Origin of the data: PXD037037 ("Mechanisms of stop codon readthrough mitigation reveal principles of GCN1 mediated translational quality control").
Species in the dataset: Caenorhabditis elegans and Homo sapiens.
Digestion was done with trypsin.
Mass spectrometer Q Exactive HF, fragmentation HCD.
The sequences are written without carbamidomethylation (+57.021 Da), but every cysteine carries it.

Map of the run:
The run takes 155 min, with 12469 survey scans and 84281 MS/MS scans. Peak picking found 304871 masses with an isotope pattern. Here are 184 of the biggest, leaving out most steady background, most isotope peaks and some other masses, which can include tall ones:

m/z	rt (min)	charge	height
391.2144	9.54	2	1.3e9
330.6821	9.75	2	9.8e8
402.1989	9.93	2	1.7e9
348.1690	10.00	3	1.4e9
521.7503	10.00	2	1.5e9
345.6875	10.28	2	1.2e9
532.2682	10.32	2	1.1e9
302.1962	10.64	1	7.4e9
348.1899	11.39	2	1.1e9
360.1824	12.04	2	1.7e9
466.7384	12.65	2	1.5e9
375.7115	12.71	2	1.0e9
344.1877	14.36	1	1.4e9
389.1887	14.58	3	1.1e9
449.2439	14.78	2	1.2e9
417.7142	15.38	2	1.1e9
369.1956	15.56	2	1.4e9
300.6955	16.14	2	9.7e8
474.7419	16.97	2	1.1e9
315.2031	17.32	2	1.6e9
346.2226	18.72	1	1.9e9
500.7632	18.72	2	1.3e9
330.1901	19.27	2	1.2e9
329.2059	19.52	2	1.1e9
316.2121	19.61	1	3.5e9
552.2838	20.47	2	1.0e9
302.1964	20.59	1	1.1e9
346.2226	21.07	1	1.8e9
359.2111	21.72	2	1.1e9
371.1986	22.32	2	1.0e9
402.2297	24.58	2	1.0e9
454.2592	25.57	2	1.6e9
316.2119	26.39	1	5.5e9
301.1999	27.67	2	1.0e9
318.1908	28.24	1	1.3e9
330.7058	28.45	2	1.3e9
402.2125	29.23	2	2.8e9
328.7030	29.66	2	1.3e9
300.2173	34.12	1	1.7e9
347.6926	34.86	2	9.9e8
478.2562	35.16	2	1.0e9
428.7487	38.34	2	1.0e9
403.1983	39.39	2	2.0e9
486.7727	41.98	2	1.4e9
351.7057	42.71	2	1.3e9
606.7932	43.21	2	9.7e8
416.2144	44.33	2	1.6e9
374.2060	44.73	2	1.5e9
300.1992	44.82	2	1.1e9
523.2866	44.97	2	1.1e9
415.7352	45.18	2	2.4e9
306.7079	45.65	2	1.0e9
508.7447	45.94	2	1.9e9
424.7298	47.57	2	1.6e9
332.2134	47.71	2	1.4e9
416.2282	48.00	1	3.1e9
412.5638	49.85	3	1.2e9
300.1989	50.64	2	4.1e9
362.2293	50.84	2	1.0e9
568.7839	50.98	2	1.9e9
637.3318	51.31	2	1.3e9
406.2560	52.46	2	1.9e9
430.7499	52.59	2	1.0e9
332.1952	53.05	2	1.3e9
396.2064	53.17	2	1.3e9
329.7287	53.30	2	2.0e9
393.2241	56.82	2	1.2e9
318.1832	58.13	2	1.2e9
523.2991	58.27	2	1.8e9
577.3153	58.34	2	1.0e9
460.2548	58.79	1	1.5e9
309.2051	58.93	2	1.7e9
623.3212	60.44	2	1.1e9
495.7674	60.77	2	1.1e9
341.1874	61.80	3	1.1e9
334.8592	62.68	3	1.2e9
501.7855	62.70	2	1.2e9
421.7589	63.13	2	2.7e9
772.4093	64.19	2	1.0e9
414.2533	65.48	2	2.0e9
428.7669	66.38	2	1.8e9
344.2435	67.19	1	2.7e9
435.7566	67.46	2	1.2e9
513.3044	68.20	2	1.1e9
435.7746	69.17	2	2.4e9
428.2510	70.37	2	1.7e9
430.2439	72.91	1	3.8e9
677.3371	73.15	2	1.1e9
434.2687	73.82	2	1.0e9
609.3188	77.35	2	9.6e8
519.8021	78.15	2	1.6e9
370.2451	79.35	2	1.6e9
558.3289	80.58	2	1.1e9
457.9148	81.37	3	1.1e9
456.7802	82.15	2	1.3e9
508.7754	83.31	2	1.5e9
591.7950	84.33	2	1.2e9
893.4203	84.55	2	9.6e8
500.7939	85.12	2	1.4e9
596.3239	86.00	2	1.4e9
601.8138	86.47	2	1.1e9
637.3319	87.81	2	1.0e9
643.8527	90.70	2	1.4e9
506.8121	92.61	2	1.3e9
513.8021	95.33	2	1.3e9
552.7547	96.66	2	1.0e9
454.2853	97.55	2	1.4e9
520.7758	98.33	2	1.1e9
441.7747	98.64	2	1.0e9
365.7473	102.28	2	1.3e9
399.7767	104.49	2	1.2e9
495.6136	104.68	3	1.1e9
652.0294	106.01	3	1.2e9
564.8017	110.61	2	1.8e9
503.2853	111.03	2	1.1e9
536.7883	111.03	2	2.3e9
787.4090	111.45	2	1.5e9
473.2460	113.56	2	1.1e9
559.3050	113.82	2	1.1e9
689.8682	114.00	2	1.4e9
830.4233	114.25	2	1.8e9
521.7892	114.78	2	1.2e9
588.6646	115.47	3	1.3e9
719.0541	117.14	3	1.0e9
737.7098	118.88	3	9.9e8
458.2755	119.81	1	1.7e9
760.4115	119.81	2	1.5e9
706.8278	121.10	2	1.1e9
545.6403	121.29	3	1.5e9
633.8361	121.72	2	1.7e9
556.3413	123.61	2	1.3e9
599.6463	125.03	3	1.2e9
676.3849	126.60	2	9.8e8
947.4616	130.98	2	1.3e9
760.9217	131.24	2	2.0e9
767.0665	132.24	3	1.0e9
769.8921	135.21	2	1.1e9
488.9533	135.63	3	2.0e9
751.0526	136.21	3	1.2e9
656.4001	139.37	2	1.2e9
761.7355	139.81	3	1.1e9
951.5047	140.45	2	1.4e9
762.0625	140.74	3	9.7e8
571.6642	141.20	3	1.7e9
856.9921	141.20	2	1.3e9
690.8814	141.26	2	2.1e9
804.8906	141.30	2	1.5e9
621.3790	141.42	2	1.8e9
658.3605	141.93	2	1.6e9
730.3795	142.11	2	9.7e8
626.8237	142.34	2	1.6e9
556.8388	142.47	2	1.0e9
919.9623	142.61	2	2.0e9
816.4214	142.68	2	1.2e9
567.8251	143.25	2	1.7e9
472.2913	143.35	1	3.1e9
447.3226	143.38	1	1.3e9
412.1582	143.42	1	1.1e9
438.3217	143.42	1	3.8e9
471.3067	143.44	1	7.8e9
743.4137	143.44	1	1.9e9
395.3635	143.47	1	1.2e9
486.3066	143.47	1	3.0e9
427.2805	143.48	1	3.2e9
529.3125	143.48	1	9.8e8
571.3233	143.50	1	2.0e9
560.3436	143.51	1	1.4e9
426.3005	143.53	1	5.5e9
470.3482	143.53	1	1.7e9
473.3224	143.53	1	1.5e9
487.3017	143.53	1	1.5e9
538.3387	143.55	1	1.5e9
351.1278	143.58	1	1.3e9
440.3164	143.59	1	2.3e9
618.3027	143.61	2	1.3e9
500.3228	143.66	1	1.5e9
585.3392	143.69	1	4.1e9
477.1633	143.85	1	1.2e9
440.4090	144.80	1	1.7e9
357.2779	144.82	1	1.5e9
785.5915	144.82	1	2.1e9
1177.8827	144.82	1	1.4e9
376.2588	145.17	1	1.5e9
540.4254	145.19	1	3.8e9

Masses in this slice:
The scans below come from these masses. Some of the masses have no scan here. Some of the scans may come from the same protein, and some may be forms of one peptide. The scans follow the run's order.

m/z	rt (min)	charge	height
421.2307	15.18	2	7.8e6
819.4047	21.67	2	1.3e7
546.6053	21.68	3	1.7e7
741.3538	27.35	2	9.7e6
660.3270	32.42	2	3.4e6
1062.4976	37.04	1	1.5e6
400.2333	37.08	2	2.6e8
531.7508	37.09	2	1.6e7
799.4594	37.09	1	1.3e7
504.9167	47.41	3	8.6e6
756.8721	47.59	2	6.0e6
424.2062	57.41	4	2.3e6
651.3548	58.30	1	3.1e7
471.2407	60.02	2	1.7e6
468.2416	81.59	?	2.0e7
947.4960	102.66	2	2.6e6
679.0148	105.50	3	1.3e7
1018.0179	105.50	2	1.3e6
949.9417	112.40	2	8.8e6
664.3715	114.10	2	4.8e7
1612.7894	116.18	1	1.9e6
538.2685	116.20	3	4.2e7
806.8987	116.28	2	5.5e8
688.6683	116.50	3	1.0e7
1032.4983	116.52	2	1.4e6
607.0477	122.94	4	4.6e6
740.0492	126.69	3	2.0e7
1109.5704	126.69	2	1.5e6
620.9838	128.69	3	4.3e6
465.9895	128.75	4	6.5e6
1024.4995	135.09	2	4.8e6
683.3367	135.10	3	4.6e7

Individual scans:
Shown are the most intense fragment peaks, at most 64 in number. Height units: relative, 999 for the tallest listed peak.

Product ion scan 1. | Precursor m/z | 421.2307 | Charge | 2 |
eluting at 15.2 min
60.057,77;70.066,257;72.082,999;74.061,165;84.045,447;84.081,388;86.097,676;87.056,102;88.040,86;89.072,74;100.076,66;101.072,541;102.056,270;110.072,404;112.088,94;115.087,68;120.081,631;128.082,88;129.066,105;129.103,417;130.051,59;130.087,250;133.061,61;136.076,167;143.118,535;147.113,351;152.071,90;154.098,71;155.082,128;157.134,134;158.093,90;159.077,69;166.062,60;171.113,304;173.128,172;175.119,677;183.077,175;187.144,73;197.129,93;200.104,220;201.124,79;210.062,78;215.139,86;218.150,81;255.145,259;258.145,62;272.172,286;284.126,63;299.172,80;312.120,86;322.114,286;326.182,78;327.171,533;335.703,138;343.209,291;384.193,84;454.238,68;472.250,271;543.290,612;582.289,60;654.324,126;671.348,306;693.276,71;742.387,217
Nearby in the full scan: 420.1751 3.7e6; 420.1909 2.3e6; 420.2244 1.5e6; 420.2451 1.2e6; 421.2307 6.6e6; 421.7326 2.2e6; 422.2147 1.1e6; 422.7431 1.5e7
Match: VAQAEAPR, probability 99%
Source protein: Zasp-like motif domain-containing protein (pqn-22, H2KZA3)
What each peak is: y1 175.119, y2 272.172, y3 343.209, y4 472.250, y5 543.290, y6 671.348, y7 742.387, b2 171.113, b3 299.172, y1-NH3 158.093, y2-NH3 255.145, y3-NH3 326.182, y4-H2O 454.238, y6-NH3 654.324, y6-H2O++ 327.171, a2 143.118, AQ internal 200.104, Imm-P 70.066, Imm-V 72.082, Imm-E-H2O 84.045, Imm-Q 101.072, Imm-E 102.056, Imm-R-NH3 112.088

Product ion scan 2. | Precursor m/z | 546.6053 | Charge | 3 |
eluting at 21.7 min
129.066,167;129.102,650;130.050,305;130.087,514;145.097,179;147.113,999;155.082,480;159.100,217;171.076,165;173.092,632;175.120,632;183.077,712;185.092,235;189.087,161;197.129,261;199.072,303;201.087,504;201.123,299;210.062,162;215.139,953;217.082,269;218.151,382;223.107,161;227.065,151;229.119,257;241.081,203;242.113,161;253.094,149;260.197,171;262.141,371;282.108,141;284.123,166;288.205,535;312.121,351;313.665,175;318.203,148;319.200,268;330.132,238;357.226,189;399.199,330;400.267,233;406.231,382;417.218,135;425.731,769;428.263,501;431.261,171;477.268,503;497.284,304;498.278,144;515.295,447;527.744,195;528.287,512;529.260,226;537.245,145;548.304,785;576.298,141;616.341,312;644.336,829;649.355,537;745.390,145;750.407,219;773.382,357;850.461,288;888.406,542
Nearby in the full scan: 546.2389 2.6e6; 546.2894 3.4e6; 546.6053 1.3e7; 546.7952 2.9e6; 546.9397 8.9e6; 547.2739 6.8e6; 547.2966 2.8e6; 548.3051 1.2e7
Match: RVTASEEDTTAASTAK, probability 99%
Source protein: Endoplasmin homolog (enpl-1, Q22235)
What each peak is: y1 147.113, y2 218.151, y3 319.200, y4 406.231, y5 477.268, y6 548.304, y7 649.355, y8 750.407, b3 357.226, b4 428.263, b5 515.295, b6 644.336, b7 773.382, b8 888.406, y1-H2O 129.102, y1-NH3 130.087, y2-NH3 201.123, b5-H2O 497.284, b6-H2O++ 313.665, b10-NH3++ 537.245, a4 400.267, a6 616.341, a7 745.390

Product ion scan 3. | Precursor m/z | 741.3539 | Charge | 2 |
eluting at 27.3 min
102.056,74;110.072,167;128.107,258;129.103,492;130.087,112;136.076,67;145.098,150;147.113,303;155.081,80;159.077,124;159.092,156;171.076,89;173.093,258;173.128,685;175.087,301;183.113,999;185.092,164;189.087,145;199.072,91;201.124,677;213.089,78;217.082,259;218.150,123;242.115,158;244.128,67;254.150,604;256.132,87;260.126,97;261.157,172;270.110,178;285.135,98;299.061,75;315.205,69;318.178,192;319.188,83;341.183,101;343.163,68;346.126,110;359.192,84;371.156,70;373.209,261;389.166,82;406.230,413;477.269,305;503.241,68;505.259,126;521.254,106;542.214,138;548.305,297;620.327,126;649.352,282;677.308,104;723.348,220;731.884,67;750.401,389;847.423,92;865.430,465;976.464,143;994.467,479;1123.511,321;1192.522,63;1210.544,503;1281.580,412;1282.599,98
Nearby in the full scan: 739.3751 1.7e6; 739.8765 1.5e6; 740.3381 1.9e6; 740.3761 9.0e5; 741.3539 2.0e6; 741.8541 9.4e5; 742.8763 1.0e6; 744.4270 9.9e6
Against scan 2, this peptide measures about 156.10 Da lighter. Recurring here: that scan's y1, y2, y4, y5, y6, y7 and y8. Moved by the same mass: scan 2's b3 to 201.124 (b2 here), b5 to 359.192 (b4 here).
Match: VTASEEDTTAASTAK, probability 99%
Source protein: Endoplasmin homolog (enpl-1, Q22235)
What each peak is: y1 147.113, y2 218.150, y4 406.230, y5 477.269, y6 548.305, y7 649.352, y8 750.401, y9 865.430, y10 994.467, y11 1123.511, y12 1210.544, y13 1281.580, b2 201.124, b4 359.192, y1-H2O 129.103, y1-NH3 130.087, y9-H2O 847.423, y10-H2O 976.464, b2-H2O 183.113, b3-H2O 254.150, b4-H2O 341.183, a2 173.128, TA-CO internal 145.098, TA-H2O internal 155.081, AS internal 159.077, ST-H2O internal 171.076, TA internal 173.093, ST internal 189.087, SE-H2O internal 199.072, SE internal 217.082, TAS-H2O internal 242.115, TAA internal 244.128, TAS internal 260.126, SEE internal 346.126, TASE internal 389.166, Imm-E 102.056

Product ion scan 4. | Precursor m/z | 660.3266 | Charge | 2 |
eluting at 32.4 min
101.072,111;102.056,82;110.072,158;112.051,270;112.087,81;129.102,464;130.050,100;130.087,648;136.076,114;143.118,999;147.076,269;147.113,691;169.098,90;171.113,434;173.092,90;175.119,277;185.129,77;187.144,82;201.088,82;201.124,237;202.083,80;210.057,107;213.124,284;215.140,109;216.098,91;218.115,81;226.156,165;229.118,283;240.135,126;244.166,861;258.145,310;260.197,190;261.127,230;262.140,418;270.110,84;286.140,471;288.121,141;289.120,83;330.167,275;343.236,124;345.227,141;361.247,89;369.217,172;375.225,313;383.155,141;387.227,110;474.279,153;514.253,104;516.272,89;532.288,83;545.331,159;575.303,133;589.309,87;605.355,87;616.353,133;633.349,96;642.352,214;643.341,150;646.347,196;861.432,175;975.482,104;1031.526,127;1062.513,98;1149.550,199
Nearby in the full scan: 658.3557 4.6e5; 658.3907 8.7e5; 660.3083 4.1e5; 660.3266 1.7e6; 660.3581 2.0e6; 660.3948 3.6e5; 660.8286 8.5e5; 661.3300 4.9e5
Match: GISSNSQTSDVPK, probability 99%
Source protein: RING-type E3 ubiquitin transferase (CELE_H05L14.2, A0A1T5HUI7)
What each peak is: y1 147.113, y2 244.166, y3 343.236, y6 646.347, y8 861.432, y9 975.482, y10 1062.513, y11 1149.550, b2 171.113, b3 258.145, y1-H2O 129.102, y1-NH3 130.087, y2-H2O 226.156, b3-H2O 240.135, a2 143.118, Imm-Q 101.072

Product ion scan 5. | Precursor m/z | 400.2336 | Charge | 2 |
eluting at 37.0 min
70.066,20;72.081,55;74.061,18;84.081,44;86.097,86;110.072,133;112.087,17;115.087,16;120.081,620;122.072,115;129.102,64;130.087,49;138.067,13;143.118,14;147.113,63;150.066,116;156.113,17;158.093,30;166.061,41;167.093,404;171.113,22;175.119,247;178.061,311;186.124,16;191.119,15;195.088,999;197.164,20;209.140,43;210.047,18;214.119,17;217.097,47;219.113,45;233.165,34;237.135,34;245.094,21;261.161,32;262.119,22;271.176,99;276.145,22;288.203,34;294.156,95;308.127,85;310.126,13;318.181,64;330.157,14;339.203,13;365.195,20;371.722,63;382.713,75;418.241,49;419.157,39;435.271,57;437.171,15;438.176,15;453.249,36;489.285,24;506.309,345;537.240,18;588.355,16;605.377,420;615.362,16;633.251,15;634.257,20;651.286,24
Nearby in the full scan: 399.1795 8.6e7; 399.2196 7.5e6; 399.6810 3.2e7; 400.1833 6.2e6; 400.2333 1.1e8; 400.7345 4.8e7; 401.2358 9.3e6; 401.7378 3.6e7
Match: GHVAFIR, probability 99%
Source protein: Small ribosomal subunit protein eS26 (rps-26, O45499)
What each peak is: y1 175.119, y2 288.203, y3 435.271, y4 506.309, y5 605.377, y6++ 371.722, b2 195.088, b3 294.156, b4 365.195, y1-NH3 158.093, y2-NH3 271.176, y3-NH3 418.241, y4-NH3 489.285, y5-NH3 588.355, b3-H2O 276.145, a2 167.093, VA-CO internal 143.118, VA internal 171.113, AF-CO internal 191.119, HV-CO internal 209.140, AF internal 219.113, FI-CO internal 233.165, HV internal 237.135, FI internal 261.161, VAF internal 318.181, Imm-V 72.081, Imm-L/I 86.097, Imm-H 110.072, Imm-R-NH3 112.087, Imm-F 120.081

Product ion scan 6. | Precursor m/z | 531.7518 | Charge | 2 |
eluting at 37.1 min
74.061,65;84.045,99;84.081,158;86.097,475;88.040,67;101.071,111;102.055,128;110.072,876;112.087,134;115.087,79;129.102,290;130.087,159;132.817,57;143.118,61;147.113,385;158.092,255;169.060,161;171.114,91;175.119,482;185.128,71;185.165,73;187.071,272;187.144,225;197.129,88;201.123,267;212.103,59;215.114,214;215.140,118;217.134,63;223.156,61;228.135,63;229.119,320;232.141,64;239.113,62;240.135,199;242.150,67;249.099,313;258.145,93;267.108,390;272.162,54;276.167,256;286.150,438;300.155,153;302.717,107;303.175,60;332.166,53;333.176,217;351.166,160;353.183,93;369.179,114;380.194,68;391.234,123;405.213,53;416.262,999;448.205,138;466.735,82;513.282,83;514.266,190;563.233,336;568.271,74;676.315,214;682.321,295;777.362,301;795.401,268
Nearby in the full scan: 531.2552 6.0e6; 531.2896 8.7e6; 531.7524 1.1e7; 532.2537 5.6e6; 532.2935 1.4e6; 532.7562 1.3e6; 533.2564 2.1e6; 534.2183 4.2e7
Match: EGVTIDDGEK, probability 99%
Source protein: Endoplasmin homolog (enpl-1, Q22235)
What each peak is: y1 147.113, y3 333.176, y4 448.205, y5 563.233, y6 676.315, y7 777.362, b2 187.071, y1-H2O 129.102, y1-NH3 130.087, b2-H2O 169.060, b4-H2O 369.179, a1 102.055, a3 258.145, Imm-T 74.061, Imm-E-H2O 84.045, Imm-K-NH3 84.081, Imm-L/I 86.097, Imm-D 88.040

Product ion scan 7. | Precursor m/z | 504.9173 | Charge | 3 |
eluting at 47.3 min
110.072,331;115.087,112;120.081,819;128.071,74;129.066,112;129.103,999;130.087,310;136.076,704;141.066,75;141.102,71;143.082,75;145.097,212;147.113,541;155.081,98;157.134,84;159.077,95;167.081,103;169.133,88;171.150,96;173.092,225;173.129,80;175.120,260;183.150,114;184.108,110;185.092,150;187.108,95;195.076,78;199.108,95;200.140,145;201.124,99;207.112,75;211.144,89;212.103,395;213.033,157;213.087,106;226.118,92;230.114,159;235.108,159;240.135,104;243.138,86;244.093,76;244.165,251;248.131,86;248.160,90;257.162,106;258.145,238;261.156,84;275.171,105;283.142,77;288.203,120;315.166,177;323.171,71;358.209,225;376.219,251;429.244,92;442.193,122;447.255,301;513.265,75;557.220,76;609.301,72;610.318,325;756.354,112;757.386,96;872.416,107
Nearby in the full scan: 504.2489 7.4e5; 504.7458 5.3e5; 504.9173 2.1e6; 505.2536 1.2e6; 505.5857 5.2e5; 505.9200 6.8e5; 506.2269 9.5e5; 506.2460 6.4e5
Match: AKDPTQDFYATQK, probability 99%
Source protein: Endoplasmin homolog (enpl-1, Q22235)
What each peak is: y1 147.113, y2 275.171, y3 376.219, y4 447.255, y5 610.318, y6 757.386, y7 872.416, b2 200.140, b3 315.166, b5 513.265, b7 756.354, y1-H2O 129.103, y1-NH3 130.087, y2-H2O 257.162, y2-NH3 258.145, y3-H2O 358.209, y4-H2O 429.244, b5-H2O++ 248.131, AT-CO internal 145.097, AT-H2O internal 155.081, AT internal 173.092, DP-CO internal 185.092, PT internal 199.108, YA-CO internal 207.112, TQ-H2O internal 212.103, DP internal 213.087, TQ internal 230.114, YA internal 235.108, QD internal 244.093, DPTQ internal 442.193, Imm-F 120.081, Imm-Y 136.076

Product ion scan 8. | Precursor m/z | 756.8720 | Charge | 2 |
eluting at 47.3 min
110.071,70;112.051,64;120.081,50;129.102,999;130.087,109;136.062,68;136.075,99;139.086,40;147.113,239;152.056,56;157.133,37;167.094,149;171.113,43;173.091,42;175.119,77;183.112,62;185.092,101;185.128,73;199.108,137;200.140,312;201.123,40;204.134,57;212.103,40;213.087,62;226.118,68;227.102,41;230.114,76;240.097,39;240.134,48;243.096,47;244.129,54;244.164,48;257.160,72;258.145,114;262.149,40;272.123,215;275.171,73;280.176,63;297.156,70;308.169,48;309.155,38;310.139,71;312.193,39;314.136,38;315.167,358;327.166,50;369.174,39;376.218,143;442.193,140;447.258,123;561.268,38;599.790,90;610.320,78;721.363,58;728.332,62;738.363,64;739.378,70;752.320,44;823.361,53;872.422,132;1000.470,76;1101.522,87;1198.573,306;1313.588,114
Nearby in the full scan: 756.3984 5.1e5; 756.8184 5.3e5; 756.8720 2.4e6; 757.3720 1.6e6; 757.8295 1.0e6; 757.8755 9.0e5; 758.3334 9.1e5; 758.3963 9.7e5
Same neutral mass as scan 7, at another charge and at about the same time. Shared peaks include scan 7's b2, b3, y1, y2, y3, y4, y5 and y7.
Match: AKDPTQDFYATQK, probability 99%
Source protein: Endoplasmin homolog (enpl-1, Q22235)
What each peak is: y1 147.113, y2 275.171, y3 376.218, y4 447.258, y5 610.320, y7 872.422, y8 1000.470, y9 1101.522, y10 1198.573, y10++ 599.790, b2 200.140, b3 315.167, y1-H2O 129.102, y1-NH3 130.087, y2-H2O 257.160, y2-NH3 258.145, y6-H2O 739.378, b2-NH3 183.112, b3-H2O 297.156, PT-CO internal 171.113, AT internal 173.091, DP-CO internal 185.092, PT internal 199.108, TQ-H2O internal 212.103, DP internal 213.087, TQ internal 230.114, KD internal 244.129, PTQ-H2O internal 309.155, DPT internal 314.136, PTQ internal 327.166, DPTQ internal 442.193, PTQDFY internal 752.320, Imm-F 120.081, Imm-Y 136.075

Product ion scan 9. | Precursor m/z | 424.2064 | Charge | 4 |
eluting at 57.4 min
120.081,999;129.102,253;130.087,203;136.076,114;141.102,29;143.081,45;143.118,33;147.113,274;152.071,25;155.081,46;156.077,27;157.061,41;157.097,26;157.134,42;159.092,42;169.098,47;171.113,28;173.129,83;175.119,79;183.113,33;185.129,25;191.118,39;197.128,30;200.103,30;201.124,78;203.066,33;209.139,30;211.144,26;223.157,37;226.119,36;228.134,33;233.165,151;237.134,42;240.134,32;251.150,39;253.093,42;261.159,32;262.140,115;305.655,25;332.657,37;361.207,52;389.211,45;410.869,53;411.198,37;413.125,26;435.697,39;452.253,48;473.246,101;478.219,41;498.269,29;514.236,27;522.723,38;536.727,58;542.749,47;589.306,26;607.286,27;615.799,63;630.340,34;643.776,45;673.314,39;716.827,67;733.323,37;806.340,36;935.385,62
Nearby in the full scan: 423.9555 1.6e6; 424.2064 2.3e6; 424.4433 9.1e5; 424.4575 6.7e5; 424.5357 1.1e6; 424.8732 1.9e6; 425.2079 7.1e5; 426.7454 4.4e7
Match: FLSDERGFNEHVDK at M+1, probability 99%
Source protein: E1 ubiquitin-activating enzyme (uba-1, Q27481)
What each peak is: y1 147.113, y2 262.140, y3 361.207, y4 498.269, y10++ 615.799, y10+++ 410.869, y11++ 673.314, y12++ 716.827, y12+++ 478.219, b2 261.159, y1-H2O 129.102, y1-NH3 130.087, y10-NH3++ 607.286, a2 233.165, LS-CO internal 173.129, LS-H2O internal 183.113, LS internal 201.124, SD internal 203.066, HV-CO internal 209.139, HV internal 237.134, Imm-F 120.081

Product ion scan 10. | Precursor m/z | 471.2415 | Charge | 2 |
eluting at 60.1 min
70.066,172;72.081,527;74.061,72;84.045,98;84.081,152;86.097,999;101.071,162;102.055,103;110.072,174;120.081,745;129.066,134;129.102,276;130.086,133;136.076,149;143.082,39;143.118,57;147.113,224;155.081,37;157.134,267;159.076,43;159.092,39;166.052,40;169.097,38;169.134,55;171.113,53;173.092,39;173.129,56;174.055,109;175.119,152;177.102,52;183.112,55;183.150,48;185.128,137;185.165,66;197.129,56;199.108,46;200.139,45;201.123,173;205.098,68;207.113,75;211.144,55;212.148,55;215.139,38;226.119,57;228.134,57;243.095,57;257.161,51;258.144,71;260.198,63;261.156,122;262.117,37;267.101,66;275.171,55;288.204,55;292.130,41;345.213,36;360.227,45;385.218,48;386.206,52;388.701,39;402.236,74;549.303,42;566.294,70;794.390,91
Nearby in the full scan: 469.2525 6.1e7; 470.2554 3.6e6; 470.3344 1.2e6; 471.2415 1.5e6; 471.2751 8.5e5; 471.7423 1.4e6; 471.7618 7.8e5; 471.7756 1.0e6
Match: FGTSFGPTK, probability 99%
Source protein: Zasp-like motif domain-containing protein (pqn-22, H2KZA3)
What each peak is: y1 147.113, y3 345.213, y4 402.236, y5 549.303, b2 205.098, y1-H2O 129.102, y1-NH3 130.086, y8-H2O++ 388.701, a2 177.102, SFG internal 292.130, Imm-P 70.066, Imm-T 74.061, Imm-K-NH3 84.081, Imm-F 120.081

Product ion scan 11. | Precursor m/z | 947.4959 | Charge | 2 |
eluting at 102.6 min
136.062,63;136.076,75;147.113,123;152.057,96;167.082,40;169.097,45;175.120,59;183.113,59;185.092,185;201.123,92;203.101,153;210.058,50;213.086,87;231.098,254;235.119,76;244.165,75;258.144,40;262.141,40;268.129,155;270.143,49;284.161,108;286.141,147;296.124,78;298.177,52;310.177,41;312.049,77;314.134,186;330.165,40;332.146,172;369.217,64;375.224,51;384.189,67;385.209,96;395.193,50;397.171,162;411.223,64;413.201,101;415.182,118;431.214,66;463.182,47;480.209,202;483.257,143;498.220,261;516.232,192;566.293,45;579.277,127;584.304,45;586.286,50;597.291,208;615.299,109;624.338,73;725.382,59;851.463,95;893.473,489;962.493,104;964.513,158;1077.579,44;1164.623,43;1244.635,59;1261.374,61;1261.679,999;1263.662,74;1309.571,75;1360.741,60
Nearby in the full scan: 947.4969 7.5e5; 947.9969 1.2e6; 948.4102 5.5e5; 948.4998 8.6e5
Match: TETTTVPSLAPATNVTYK, probability 99%
Source protein: Zasp-like motif domain-containing protein (pqn-22, H2KZA3)
What each peak is: y1 147.113, y2 310.177, y3 411.223, y5 624.338, y6 725.382, y8 893.473, y9 964.513, y10 1077.579, y11 1164.623, y12 1261.679, y13 1360.741, b2 231.098, b3 332.146, y12-NH3 1244.635, b2-H2O 213.086, b3-H2O 314.134, b4-H2O 415.182, b5-H2O 516.232, b6-H2O 615.299, a2 203.101, PS-H2O internal 167.082, AP internal 169.097, TV-H2O internal 183.113, PS internal 185.092, TV internal 201.123, PAT internal 270.143, VPS internal 284.161, TVP internal 298.177, PATN internal 384.189, TVPS internal 385.209, PATNV internal 483.257, PATNVT internal 584.304, Imm-Y 136.076

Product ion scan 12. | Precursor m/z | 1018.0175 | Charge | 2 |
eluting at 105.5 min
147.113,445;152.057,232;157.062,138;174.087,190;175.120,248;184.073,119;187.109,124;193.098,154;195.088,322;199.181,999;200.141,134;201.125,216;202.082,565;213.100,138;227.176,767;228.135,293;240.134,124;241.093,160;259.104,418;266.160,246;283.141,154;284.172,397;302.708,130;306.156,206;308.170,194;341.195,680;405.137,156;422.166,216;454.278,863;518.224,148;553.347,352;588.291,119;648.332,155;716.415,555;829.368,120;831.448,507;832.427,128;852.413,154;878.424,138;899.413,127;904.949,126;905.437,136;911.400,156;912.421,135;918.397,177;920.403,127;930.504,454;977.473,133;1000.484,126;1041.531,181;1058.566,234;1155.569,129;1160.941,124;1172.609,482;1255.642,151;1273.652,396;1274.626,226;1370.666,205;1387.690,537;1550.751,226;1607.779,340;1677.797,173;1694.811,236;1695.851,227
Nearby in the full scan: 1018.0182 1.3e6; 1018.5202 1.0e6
Match: LLNSGYNTNQVDYVLGHK, probability 99%
Source protein: Zasp-like motif domain-containing protein (pqn-22, H2KZA3)
What each peak is: y1 147.113, y2 284.172, y3 341.195, y4 454.278, y5 553.347, y6 716.415, y7 831.448, y8 930.504, y9 1058.566, y10 1172.609, y11 1273.652, y12 1387.690, y13 1550.751, y14 1607.779, b2 227.176, b6 648.332, b9 977.473, y2-H2O 266.160, y9-NH3 1041.531, y10-NH3 1155.569, y11-H2O 1255.642, y12-NH3 1370.666, b15-NH3 1677.797, a2 199.181, NS-CO internal 174.087, NS-H2O internal 184.073, GH internal 195.088, LN-CO internal 200.141, NS internal 202.082, LN internal 228.135, NSG-H2O internal 241.093, NSG internal 259.104, LGH internal 308.170, NSGY internal 422.166

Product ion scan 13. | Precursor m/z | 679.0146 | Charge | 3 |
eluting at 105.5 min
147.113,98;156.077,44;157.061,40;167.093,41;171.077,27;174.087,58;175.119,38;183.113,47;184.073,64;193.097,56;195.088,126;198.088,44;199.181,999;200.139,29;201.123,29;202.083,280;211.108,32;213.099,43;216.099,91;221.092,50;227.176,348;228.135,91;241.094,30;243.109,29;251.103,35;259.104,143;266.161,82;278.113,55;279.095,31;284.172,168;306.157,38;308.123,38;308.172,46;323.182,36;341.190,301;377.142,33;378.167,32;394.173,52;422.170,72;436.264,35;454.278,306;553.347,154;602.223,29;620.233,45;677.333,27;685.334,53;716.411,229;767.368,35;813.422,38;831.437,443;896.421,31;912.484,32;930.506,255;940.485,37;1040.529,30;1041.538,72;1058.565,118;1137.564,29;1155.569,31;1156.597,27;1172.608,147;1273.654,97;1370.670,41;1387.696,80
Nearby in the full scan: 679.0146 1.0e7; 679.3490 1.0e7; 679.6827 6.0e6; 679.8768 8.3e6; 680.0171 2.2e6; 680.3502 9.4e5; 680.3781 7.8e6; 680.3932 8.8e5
Same neutral mass as scan 12, in a different charge state and at about the same time. Recurring here: that scan's y5, y6, y7, y8, y9, y10, y11 and y12.
Match: LLNSGYNTNQVDYVLGHK, probability 99%
Source protein: Zasp-like motif domain-containing protein (pqn-22, H2KZA3)
What each peak is: y1 147.113, y2 284.172, y3 341.190, y4 454.278, y5 553.347, y6 716.411, y7 831.437, y8 930.506, y9 1058.565, y10 1172.608, y11 1273.654, y12 1387.696, b2 227.176, y2-H2O 266.161, y3-H2O 323.182, y4-H2O 436.264, y7-H2O 813.422, y9-NH3 1041.538, y12-NH3 1370.670, y13-NH3++ 767.368, y16-NH3++ 896.421, a2 199.181, GH-CO internal 167.093, NS-CO internal 174.087, NS-H2O internal 184.073, GY-CO internal 193.097, GH internal 195.088, NT-H2O internal 198.088, LN-CO internal 200.139, NS internal 202.083, NT internal 216.099, GY internal 221.092, LN internal 228.135, NSG-H2O internal 241.094, NQ internal 243.109, DY-CO internal 251.103, NSG internal 259.104, YN internal 278.113, DY internal 279.095, SGY internal 308.123, LGH internal 308.172, VDY internal 378.167, NSGY internal 422.170

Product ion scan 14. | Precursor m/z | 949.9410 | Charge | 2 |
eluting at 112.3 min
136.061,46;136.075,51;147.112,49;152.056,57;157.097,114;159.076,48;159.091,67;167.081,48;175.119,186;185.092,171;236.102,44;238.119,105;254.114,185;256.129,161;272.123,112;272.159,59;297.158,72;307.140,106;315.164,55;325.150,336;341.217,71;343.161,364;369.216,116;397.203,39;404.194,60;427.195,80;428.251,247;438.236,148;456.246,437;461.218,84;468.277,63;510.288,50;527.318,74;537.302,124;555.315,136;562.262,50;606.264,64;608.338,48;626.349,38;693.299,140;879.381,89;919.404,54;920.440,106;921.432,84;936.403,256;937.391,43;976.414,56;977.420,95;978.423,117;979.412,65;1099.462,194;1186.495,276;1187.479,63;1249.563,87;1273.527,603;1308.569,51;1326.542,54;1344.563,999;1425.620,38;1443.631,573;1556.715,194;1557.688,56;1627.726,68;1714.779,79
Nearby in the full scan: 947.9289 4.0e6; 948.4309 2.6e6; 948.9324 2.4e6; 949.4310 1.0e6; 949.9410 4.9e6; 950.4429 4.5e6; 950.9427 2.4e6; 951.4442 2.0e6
Match: SPSALVASSYGWSGNMER, probability 99%
Source protein: Endoplasmin homolog (enpl-1, Q22235)
What each peak is: y1 175.119, y5 606.264, y6 693.299, y7 879.381, y8 936.403, y9 1099.462, y10 1186.495, y11 1273.527, y12 1344.563, y13 1443.631, y14 1556.715, y16 1714.779, b2 185.092, b3 272.123, b4 343.161, b5 456.246, b6 555.315, b7 626.349, y12-H2O 1326.542, y13-H2O 1425.620, b2-H2O 167.081, b3-H2O 254.114, b4-H2O 325.150, b5-H2O 438.236, b6-H2O 537.302, b7-H2O 608.338, a2 157.097, a4 315.164, a5 428.251, a6 527.318, SA internal 159.076, PSA-H2O internal 238.119, PSA internal 256.129, SAL internal 272.159, PSAL internal 369.216, Imm-Y 136.075, Imm-W 159.091

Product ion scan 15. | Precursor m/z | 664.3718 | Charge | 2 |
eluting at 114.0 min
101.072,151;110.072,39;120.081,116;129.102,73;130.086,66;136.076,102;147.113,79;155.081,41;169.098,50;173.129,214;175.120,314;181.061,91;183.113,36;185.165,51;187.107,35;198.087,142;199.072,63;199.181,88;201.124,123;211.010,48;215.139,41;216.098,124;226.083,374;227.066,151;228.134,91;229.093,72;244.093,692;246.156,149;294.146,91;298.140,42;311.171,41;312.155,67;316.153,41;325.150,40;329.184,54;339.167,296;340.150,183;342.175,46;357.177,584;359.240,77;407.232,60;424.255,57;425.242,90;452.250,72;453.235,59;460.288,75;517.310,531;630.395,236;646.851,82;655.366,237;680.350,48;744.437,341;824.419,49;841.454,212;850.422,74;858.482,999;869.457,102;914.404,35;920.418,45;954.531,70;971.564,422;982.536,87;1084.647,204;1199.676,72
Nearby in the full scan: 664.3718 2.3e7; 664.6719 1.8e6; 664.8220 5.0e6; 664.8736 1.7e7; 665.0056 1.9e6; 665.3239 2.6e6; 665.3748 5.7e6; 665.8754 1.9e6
Match: QDLINNLGTIAR, probability 99%
Source protein: Endoplasmin homolog (enpl-1, Q22235)
What each peak is: y1 175.120, y2 246.156, y3 359.240, y4 460.288, y5 517.310, y6 630.395, y7 744.437, y8 858.482, y9 971.564, y10 1084.647, y11 1199.676, b2 244.093, b3 357.177, y8-NH3 841.454, y9-NH3 954.531, b2-H2O 226.083, b2-NH3 227.066, b3-H2O 339.167, b3-NH3 340.150, b4-H2O 452.250, b4-NH3 453.235, a1 101.072, a2 216.098, a3 329.184, precursor-H2O++ 655.366, TI internal 215.139, IN internal 228.134, NN internal 229.093, INN internal 342.175

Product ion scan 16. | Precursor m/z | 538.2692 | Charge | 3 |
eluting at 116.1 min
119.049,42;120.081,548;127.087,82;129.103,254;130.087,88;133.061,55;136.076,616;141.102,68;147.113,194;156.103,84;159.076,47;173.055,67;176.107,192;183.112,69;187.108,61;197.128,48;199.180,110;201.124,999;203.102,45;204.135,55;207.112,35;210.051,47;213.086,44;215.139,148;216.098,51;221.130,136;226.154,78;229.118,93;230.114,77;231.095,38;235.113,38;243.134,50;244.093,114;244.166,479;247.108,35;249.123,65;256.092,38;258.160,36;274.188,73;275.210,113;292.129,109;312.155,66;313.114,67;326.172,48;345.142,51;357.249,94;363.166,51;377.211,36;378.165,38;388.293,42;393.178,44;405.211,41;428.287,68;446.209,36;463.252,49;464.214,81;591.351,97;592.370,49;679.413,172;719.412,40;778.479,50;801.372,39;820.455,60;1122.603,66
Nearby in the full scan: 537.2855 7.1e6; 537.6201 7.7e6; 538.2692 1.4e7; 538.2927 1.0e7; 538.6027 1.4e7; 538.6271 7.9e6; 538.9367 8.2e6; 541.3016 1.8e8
Match: DIGDASAYTQYALPK, probability 99%
Source protein: Small ribosomal subunit protein eS26 (rps-26, O45499)
What each peak is: y1 147.113, y2 244.166, y3 357.249, y4 428.287, y5 591.351, y6 719.412, y7 820.455, b2 229.118, y1-H2O 129.103, y1-NH3 130.087, y2-H2O 226.154, a2 201.124, AS internal 159.076, GD internal 173.055, TQ internal 230.114, GDA internal 244.093, QY internal 292.129, DASA internal 345.142, QYA internal 363.166, YTQ internal 393.178, AYTQ internal 464.214, Imm-Y 136.076
Probable co-eluting peptide: FTEITNEVSGFIKK, charge 3, m/z 538.29; its peaks: b2 249.123, y2 275.210, b3 378.165, y3 388.293, y6 679.413, y7 778.479

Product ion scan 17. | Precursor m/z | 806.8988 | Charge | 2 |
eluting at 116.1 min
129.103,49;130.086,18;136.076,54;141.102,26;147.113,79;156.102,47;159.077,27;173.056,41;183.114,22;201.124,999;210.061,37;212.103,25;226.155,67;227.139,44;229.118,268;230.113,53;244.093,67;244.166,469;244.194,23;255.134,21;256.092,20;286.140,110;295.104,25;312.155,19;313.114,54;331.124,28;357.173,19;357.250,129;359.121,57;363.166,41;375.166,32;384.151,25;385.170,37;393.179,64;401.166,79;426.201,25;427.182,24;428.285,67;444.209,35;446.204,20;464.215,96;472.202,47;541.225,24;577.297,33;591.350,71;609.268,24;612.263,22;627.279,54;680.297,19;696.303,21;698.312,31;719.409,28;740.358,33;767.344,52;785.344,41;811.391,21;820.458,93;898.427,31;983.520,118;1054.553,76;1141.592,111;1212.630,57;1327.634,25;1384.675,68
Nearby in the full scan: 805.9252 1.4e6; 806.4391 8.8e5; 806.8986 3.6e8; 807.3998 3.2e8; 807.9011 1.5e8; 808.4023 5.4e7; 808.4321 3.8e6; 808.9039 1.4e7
Same neutral mass as scan 16, at another charge and at about the same time. Recurring here: that scan's b2, y1, y2, y3, y4, y5, y6 and y7.
Match: DIGDASAYTQYALPK, probability 99%
Source protein: Small ribosomal subunit protein eS26 (rps-26, O45499)
What each peak is: y1 147.113, y2 244.166, y3 357.250, y4 428.285, y5 591.350, y6 719.409, y7 820.458, y8 983.520, y9 1054.553, y10 1141.592, y11 1212.630, y13 1384.675, b2 229.118, b3 286.140, b4 401.166, b5 472.202, y1-H2O 129.103, y1-NH3 130.086, y2-H2O 226.155, y2-NH3 227.139, b6-H2O 541.225, b7-H2O 612.263, a2 201.124, a5 444.209, AS internal 159.077, GD internal 173.056, TQ-H2O internal 212.103, TQ internal 230.113, GDA internal 244.093, GDAS internal 331.124, QYA internal 363.166, YTQ-H2O internal 375.166, YTQ internal 393.179, AYTQ internal 464.215, Imm-Y 136.076

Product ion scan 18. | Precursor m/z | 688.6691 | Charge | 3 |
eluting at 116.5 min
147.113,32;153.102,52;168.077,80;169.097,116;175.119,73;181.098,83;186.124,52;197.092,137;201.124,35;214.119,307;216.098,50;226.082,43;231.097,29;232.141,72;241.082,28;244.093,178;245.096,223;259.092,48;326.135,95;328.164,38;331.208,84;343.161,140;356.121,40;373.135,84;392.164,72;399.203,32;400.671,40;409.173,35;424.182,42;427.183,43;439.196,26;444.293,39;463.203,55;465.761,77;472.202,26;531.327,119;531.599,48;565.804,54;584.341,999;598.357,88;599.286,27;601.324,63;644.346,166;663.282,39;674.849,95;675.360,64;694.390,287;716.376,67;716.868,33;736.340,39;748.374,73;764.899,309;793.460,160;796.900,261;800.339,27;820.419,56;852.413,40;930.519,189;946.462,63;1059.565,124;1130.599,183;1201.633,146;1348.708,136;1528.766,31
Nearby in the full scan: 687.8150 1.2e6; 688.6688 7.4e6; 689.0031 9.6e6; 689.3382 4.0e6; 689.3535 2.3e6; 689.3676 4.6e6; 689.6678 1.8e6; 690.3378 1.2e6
Match: VNEEPM[Oxidation]FAAEHVYSIVGR, probability 99%
Source protein: Elongation factor Tu, mitochondrial (tufm-1, G5ECM6)
What each peak is: y1 175.119, y2 232.141, y3 331.208, y4 444.293, y5 531.327, y6 694.390, y7 793.460, y8 930.519, y8++ 465.761, y9 1059.565, y10 1130.599, y10++ 565.804, y11 1201.633, y11++ 601.324, y12 1348.708, y12++ 674.849, y13++ 748.374, y14++ 796.900, b2 214.119, b3 343.161, b4 472.202, y13-CH4SO++ 716.376, y14-CH4SO++ 764.899, y15-H2O++ 852.413, b2-NH3 197.092, b3-NH3 326.135, a2 186.124, SI internal 201.124, NE-CO internal 216.098, NE-H2O internal 226.082, EE-CO internal 231.097, EE-H2O internal 241.082, NE internal 244.093, PM[Oxidation] internal 245.096, EE internal 259.092, NEE internal 373.135, PM[Oxidation]F internal 392.164, PM[Oxidation]FA internal 463.203, PM[Oxidation]FAAE internal 663.282

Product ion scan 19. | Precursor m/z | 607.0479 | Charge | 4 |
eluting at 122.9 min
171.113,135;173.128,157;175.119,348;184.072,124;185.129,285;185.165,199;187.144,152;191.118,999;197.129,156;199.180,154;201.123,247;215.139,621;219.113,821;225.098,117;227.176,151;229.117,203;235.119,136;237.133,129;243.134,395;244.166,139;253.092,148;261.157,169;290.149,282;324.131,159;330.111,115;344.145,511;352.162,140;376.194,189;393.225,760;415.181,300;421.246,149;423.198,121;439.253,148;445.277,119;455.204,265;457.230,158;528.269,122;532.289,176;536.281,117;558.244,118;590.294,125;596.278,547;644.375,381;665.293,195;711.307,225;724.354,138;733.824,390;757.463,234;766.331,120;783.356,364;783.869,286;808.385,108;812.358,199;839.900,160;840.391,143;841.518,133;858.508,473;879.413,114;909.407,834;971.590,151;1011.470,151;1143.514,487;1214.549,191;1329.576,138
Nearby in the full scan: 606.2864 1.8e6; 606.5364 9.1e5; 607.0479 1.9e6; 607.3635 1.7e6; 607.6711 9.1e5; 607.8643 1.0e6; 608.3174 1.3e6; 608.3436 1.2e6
Match: FAAIDDLIVHDAPHPTDGYSNR at M+1, probability 99%
Source protein: RING-type E3 ubiquitin transferase (CELE_H05L14.2, A0A1T5HUI7)
What each peak is: y1 175.119, y3 376.194, y5 596.278, y6 711.307, y7 812.358, y8 909.407, y8++ 455.204, y10 1143.514, y11 1214.549, y12 1329.576, y12++ 665.293, y13++ 733.824, y14++ 783.356, y15++ 839.900, y18++ 1011.470, b2 219.113, b3 290.149, a2 191.118, AI internal 185.129, LI-CO internal 199.180, ID-CO internal 201.123, HD-CO internal 225.098, LI internal 227.176, ID internal 229.117, PH internal 235.119, VH internal 237.133, HD internal 253.092, HDA internal 324.131, IDD internal 344.145, VHD internal 352.162, AIDD internal 415.181, VHDA internal 423.198, IDDL internal 457.230

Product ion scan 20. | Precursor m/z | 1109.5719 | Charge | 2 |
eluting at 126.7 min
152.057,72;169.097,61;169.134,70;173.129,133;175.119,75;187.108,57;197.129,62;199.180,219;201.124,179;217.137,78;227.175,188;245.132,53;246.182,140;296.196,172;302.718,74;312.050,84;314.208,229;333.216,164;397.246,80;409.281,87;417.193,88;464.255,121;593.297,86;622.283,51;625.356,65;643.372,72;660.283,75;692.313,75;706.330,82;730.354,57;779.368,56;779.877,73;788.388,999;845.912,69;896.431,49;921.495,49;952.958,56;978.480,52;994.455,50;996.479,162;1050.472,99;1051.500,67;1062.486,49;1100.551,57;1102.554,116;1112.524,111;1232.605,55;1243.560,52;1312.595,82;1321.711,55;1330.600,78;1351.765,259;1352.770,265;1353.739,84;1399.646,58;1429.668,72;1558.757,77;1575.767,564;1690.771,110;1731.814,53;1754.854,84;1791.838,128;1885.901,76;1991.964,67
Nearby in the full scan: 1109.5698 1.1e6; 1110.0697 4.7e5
Match: LLSLTDPEQLRETEEMSVK, probability 99%
Source protein: Endoplasmin homolog (enpl-1, Q22235)
What each peak is: y2 246.182, y3 333.216, y4 464.255, y5 593.297, y13 1575.767, y13++ 788.388, y14 1690.771, y14++ 845.912, y15 1791.838, y15++ 896.431, y16++ 952.958, y17 1991.964, y17++ 996.479, b2 227.175, b3 314.208, b6 643.372, b15 1754.854, b16 1885.901, y13-NH3 1558.757, y13-H2O++ 779.368, y13-NH3++ 779.877, b3-H2O 296.196, b4-H2O 409.281, b6-H2O 625.356, b17-NH3++ 978.480, a2 199.180, precursor-H2O++ 1100.551, SV-H2O internal 169.097, LS-CO internal 173.129, SV internal 187.108, LS internal 201.124

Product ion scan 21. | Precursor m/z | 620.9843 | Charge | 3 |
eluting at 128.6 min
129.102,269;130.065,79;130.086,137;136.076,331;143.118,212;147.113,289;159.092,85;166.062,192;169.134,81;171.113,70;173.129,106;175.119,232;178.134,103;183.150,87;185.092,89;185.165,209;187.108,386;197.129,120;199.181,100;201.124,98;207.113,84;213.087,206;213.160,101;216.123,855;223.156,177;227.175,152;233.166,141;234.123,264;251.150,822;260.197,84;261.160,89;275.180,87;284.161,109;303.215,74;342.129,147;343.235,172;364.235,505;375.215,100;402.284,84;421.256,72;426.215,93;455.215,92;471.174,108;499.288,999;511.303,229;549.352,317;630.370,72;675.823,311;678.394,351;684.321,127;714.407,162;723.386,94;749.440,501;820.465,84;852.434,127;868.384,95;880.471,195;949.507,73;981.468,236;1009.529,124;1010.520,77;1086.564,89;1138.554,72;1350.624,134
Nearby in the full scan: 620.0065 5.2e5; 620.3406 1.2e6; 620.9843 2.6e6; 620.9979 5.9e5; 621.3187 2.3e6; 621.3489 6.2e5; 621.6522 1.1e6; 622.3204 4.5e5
Match: LHLFPDEEMAEFVRK, probability 99%
Source protein: Ribosomal protein L13 (mrpl-13, Q95QL2)
What each peak is: y1 147.113, y2 303.215, y3 402.284, y4 549.352, y4++ 275.180, y5 678.394, y6++ 375.215, y7 880.471, y9 1138.554, y11++ 675.823, b2 251.150, b3 364.235, b4 511.303, b6 723.386, b7 852.434, b8 981.468, y1-H2O 129.102, y1-NH3 130.086, a2 223.156, PD-CO internal 185.092, PD internal 213.087, LF-CO internal 233.166, LF internal 261.160, PDE internal 342.129, PDEE internal 471.174

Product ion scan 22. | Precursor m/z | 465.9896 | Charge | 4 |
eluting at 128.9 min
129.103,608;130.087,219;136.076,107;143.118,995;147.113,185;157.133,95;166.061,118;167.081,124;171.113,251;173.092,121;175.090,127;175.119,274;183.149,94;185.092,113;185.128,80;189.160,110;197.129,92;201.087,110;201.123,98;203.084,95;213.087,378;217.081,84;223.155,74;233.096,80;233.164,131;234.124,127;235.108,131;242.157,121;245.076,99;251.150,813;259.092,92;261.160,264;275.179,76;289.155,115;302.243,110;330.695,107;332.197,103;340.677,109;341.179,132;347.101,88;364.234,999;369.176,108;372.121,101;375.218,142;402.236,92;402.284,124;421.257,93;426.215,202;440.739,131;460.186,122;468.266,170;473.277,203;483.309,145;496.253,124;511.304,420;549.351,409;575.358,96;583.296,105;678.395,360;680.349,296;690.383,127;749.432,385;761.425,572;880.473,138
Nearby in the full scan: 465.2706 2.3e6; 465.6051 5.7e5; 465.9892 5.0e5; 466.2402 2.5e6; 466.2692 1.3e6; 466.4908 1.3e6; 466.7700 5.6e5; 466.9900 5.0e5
The same neutral mass as scan 21, in a different charge state and at about the same time. Shared peaks include that scan's b4, y1, y3, y4, y4++, y5, y6++ and y7.
Match: LHLFPDEEMAEFVRK, probability 99%
Source protein: Ribosomal protein L13 (mrpl-13, Q95QL2)
What each peak is: y1 147.113, y3 402.284, y4 549.351, y4++ 275.179, y5 678.395, y6 749.432, y6++ 375.218, y7 880.473, y7++ 440.739, b2 251.150, b3 364.234, b4 511.304, y1-H2O 129.103, y1-NH3 130.087, y5-H2O++ 330.695, y8-H2O++ 496.253, a2 223.155, a4 483.309

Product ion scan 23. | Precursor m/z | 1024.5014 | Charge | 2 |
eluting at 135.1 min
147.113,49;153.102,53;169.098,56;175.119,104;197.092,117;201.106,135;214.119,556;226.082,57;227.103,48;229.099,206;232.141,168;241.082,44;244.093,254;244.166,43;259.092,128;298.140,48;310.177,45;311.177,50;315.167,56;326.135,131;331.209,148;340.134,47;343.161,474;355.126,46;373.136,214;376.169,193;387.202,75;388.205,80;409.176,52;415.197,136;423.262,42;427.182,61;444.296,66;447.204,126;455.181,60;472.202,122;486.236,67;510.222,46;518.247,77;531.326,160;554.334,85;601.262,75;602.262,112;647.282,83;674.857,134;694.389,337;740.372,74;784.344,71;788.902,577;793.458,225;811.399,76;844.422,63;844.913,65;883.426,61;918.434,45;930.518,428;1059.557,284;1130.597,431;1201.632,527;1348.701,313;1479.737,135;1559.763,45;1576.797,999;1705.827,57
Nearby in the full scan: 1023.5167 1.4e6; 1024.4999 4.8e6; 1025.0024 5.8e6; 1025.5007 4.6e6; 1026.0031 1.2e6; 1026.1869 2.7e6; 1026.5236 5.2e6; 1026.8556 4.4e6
Relative to scan 18, the neutral mass is about 16.00 Da lighter. The peaks in common include that scan's y6, y7, y8, y9, y10, y11, y12 and y12++. Shifted by that mass, divided by the ion's charge: that scan's y13++ to 740.372, y14++ to 788.902.
Match: VNEEPMFAAEHVYSIVGR, probability 99%
Source protein: Elongation factor Tu, mitochondrial (tufm-1, G5ECM6)
What each peak is: y1 175.119, y2 232.141, y3 331.209, y4 444.296, y5 531.326, y6 694.389, y7 793.458, y8 930.518, y9 1059.557, y10 1130.597, y11 1201.632, y12 1348.701, y12++ 674.857, y13 1479.737, y13++ 740.372, y14 1576.797, y14++ 788.902, y15 1705.827, b2 214.119, b3 343.161, b4 472.202, y14-NH3 1559.763, y15-H2O++ 844.422, y15-NH3++ 844.913, b2-NH3 197.092, b3-NH3 326.135, b4-NH3 455.181, a3 315.167, PM-CO internal 201.106, NE-H2O internal 226.082, EP internal 227.103, PM internal 229.099, EE-H2O internal 241.082, NE internal 244.093, EE internal 259.092, NEE-H2O internal 355.126, NEE internal 373.136, PMF internal 376.169, PMFA internal 447.204, PMFAA internal 518.247, PMFAAE internal 647.282

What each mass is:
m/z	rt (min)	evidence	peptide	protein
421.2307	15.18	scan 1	VAQAEAPR	pqn-22
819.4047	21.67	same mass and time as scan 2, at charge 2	RVTASEEDTTAASTAK	enpl-1
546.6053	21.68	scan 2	RVTASEEDTTAASTAK	enpl-1
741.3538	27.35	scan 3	VTASEEDTTAASTAK	enpl-1
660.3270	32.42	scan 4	GISSNSQTSDVPK	RING-type E3 ubiquitin transferase (A0A1T5HUI7)
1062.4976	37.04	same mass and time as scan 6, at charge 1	EGVTIDDGEK	enpl-1
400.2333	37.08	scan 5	GHVAFIR	rps-26
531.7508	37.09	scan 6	EGVTIDDGEK	enpl-1
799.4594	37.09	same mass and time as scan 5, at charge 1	GHVAFIR	rps-26
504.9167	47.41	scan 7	AKDPTQDFYATQK	enpl-1
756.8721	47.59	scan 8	AKDPTQDFYATQK	enpl-1
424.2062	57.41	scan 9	FLSDERGFNEHVDK at M+1	uba-1
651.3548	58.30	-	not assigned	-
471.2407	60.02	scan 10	FGTSFGPTK	pqn-22
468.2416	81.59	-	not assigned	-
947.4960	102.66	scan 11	TETTTVPSLAPATNVTYK	pqn-22
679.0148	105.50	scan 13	LLNSGYNTNQVDYVLGHK	pqn-22
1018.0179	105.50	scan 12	LLNSGYNTNQVDYVLGHK	pqn-22
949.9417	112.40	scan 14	SPSALVASSYGWSGNMER	enpl-1
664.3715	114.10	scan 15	QDLINNLGTIAR	enpl-1
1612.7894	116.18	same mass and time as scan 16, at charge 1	DIGDASAYTQYALPK	rps-26
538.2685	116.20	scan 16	DIGDASAYTQYALPK	rps-26
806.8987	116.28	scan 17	DIGDASAYTQYALPK	rps-26
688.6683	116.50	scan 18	VNEEPM[Oxidation]FAAEHVYSIVGR	tufm-1
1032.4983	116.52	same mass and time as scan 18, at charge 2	VNEEPM[Oxidation]FAAEHVYSIVGR	tufm-1
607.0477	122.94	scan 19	FAAIDDLIVHDAPHPTDGYSNR at M+1	RING-type E3 ubiquitin transferase (A0A1T5HUI7)
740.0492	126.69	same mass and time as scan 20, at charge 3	LLSLTDPEQLRETEEMSVK	enpl-1
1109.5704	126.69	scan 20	LLSLTDPEQLRETEEMSVK	enpl-1
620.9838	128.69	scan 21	LHLFPDEEMAEFVRK	mrpl-13
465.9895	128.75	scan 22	LHLFPDEEMAEFVRK	mrpl-13
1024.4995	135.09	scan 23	VNEEPMFAAEHVYSIVGR	tufm-1
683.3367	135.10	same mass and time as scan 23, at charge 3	VNEEPMFAAEHVYSIVGR	tufm-1

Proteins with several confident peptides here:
- Scans 1, 10, 11, 12 and 13: 4 peptides of Zasp-like motif domain-containing protein (pqn-22, H2KZA3). These scans cover residues 155-162, 375-383, 613-630 and 1044-1061 of its 1165 residues.
- Scans 2, 3, 6, 7, 8, 14, 15 and 20: 7 peptides of Endoplasmin homolog (enpl-1, Q22235). These scans cover residues 105-123, 145-156, 571-580, 620-637, 647-659 and 677-692 of its 760 residues.
- Scans 4 and 19: 2 peptides of RING-type E3 ubiquitin transferase (CELE_H05L14.2, A0A1T5HUI7). These scans cover residues 41-53 and 1163-1184 of its 1624 residues.
- Scans 5, 16 and 17: 2 peptides of Small ribosomal subunit protein eS26 (rps-26, O45499). These scans cover residues 16-22 and 52-66 of its 117 residues.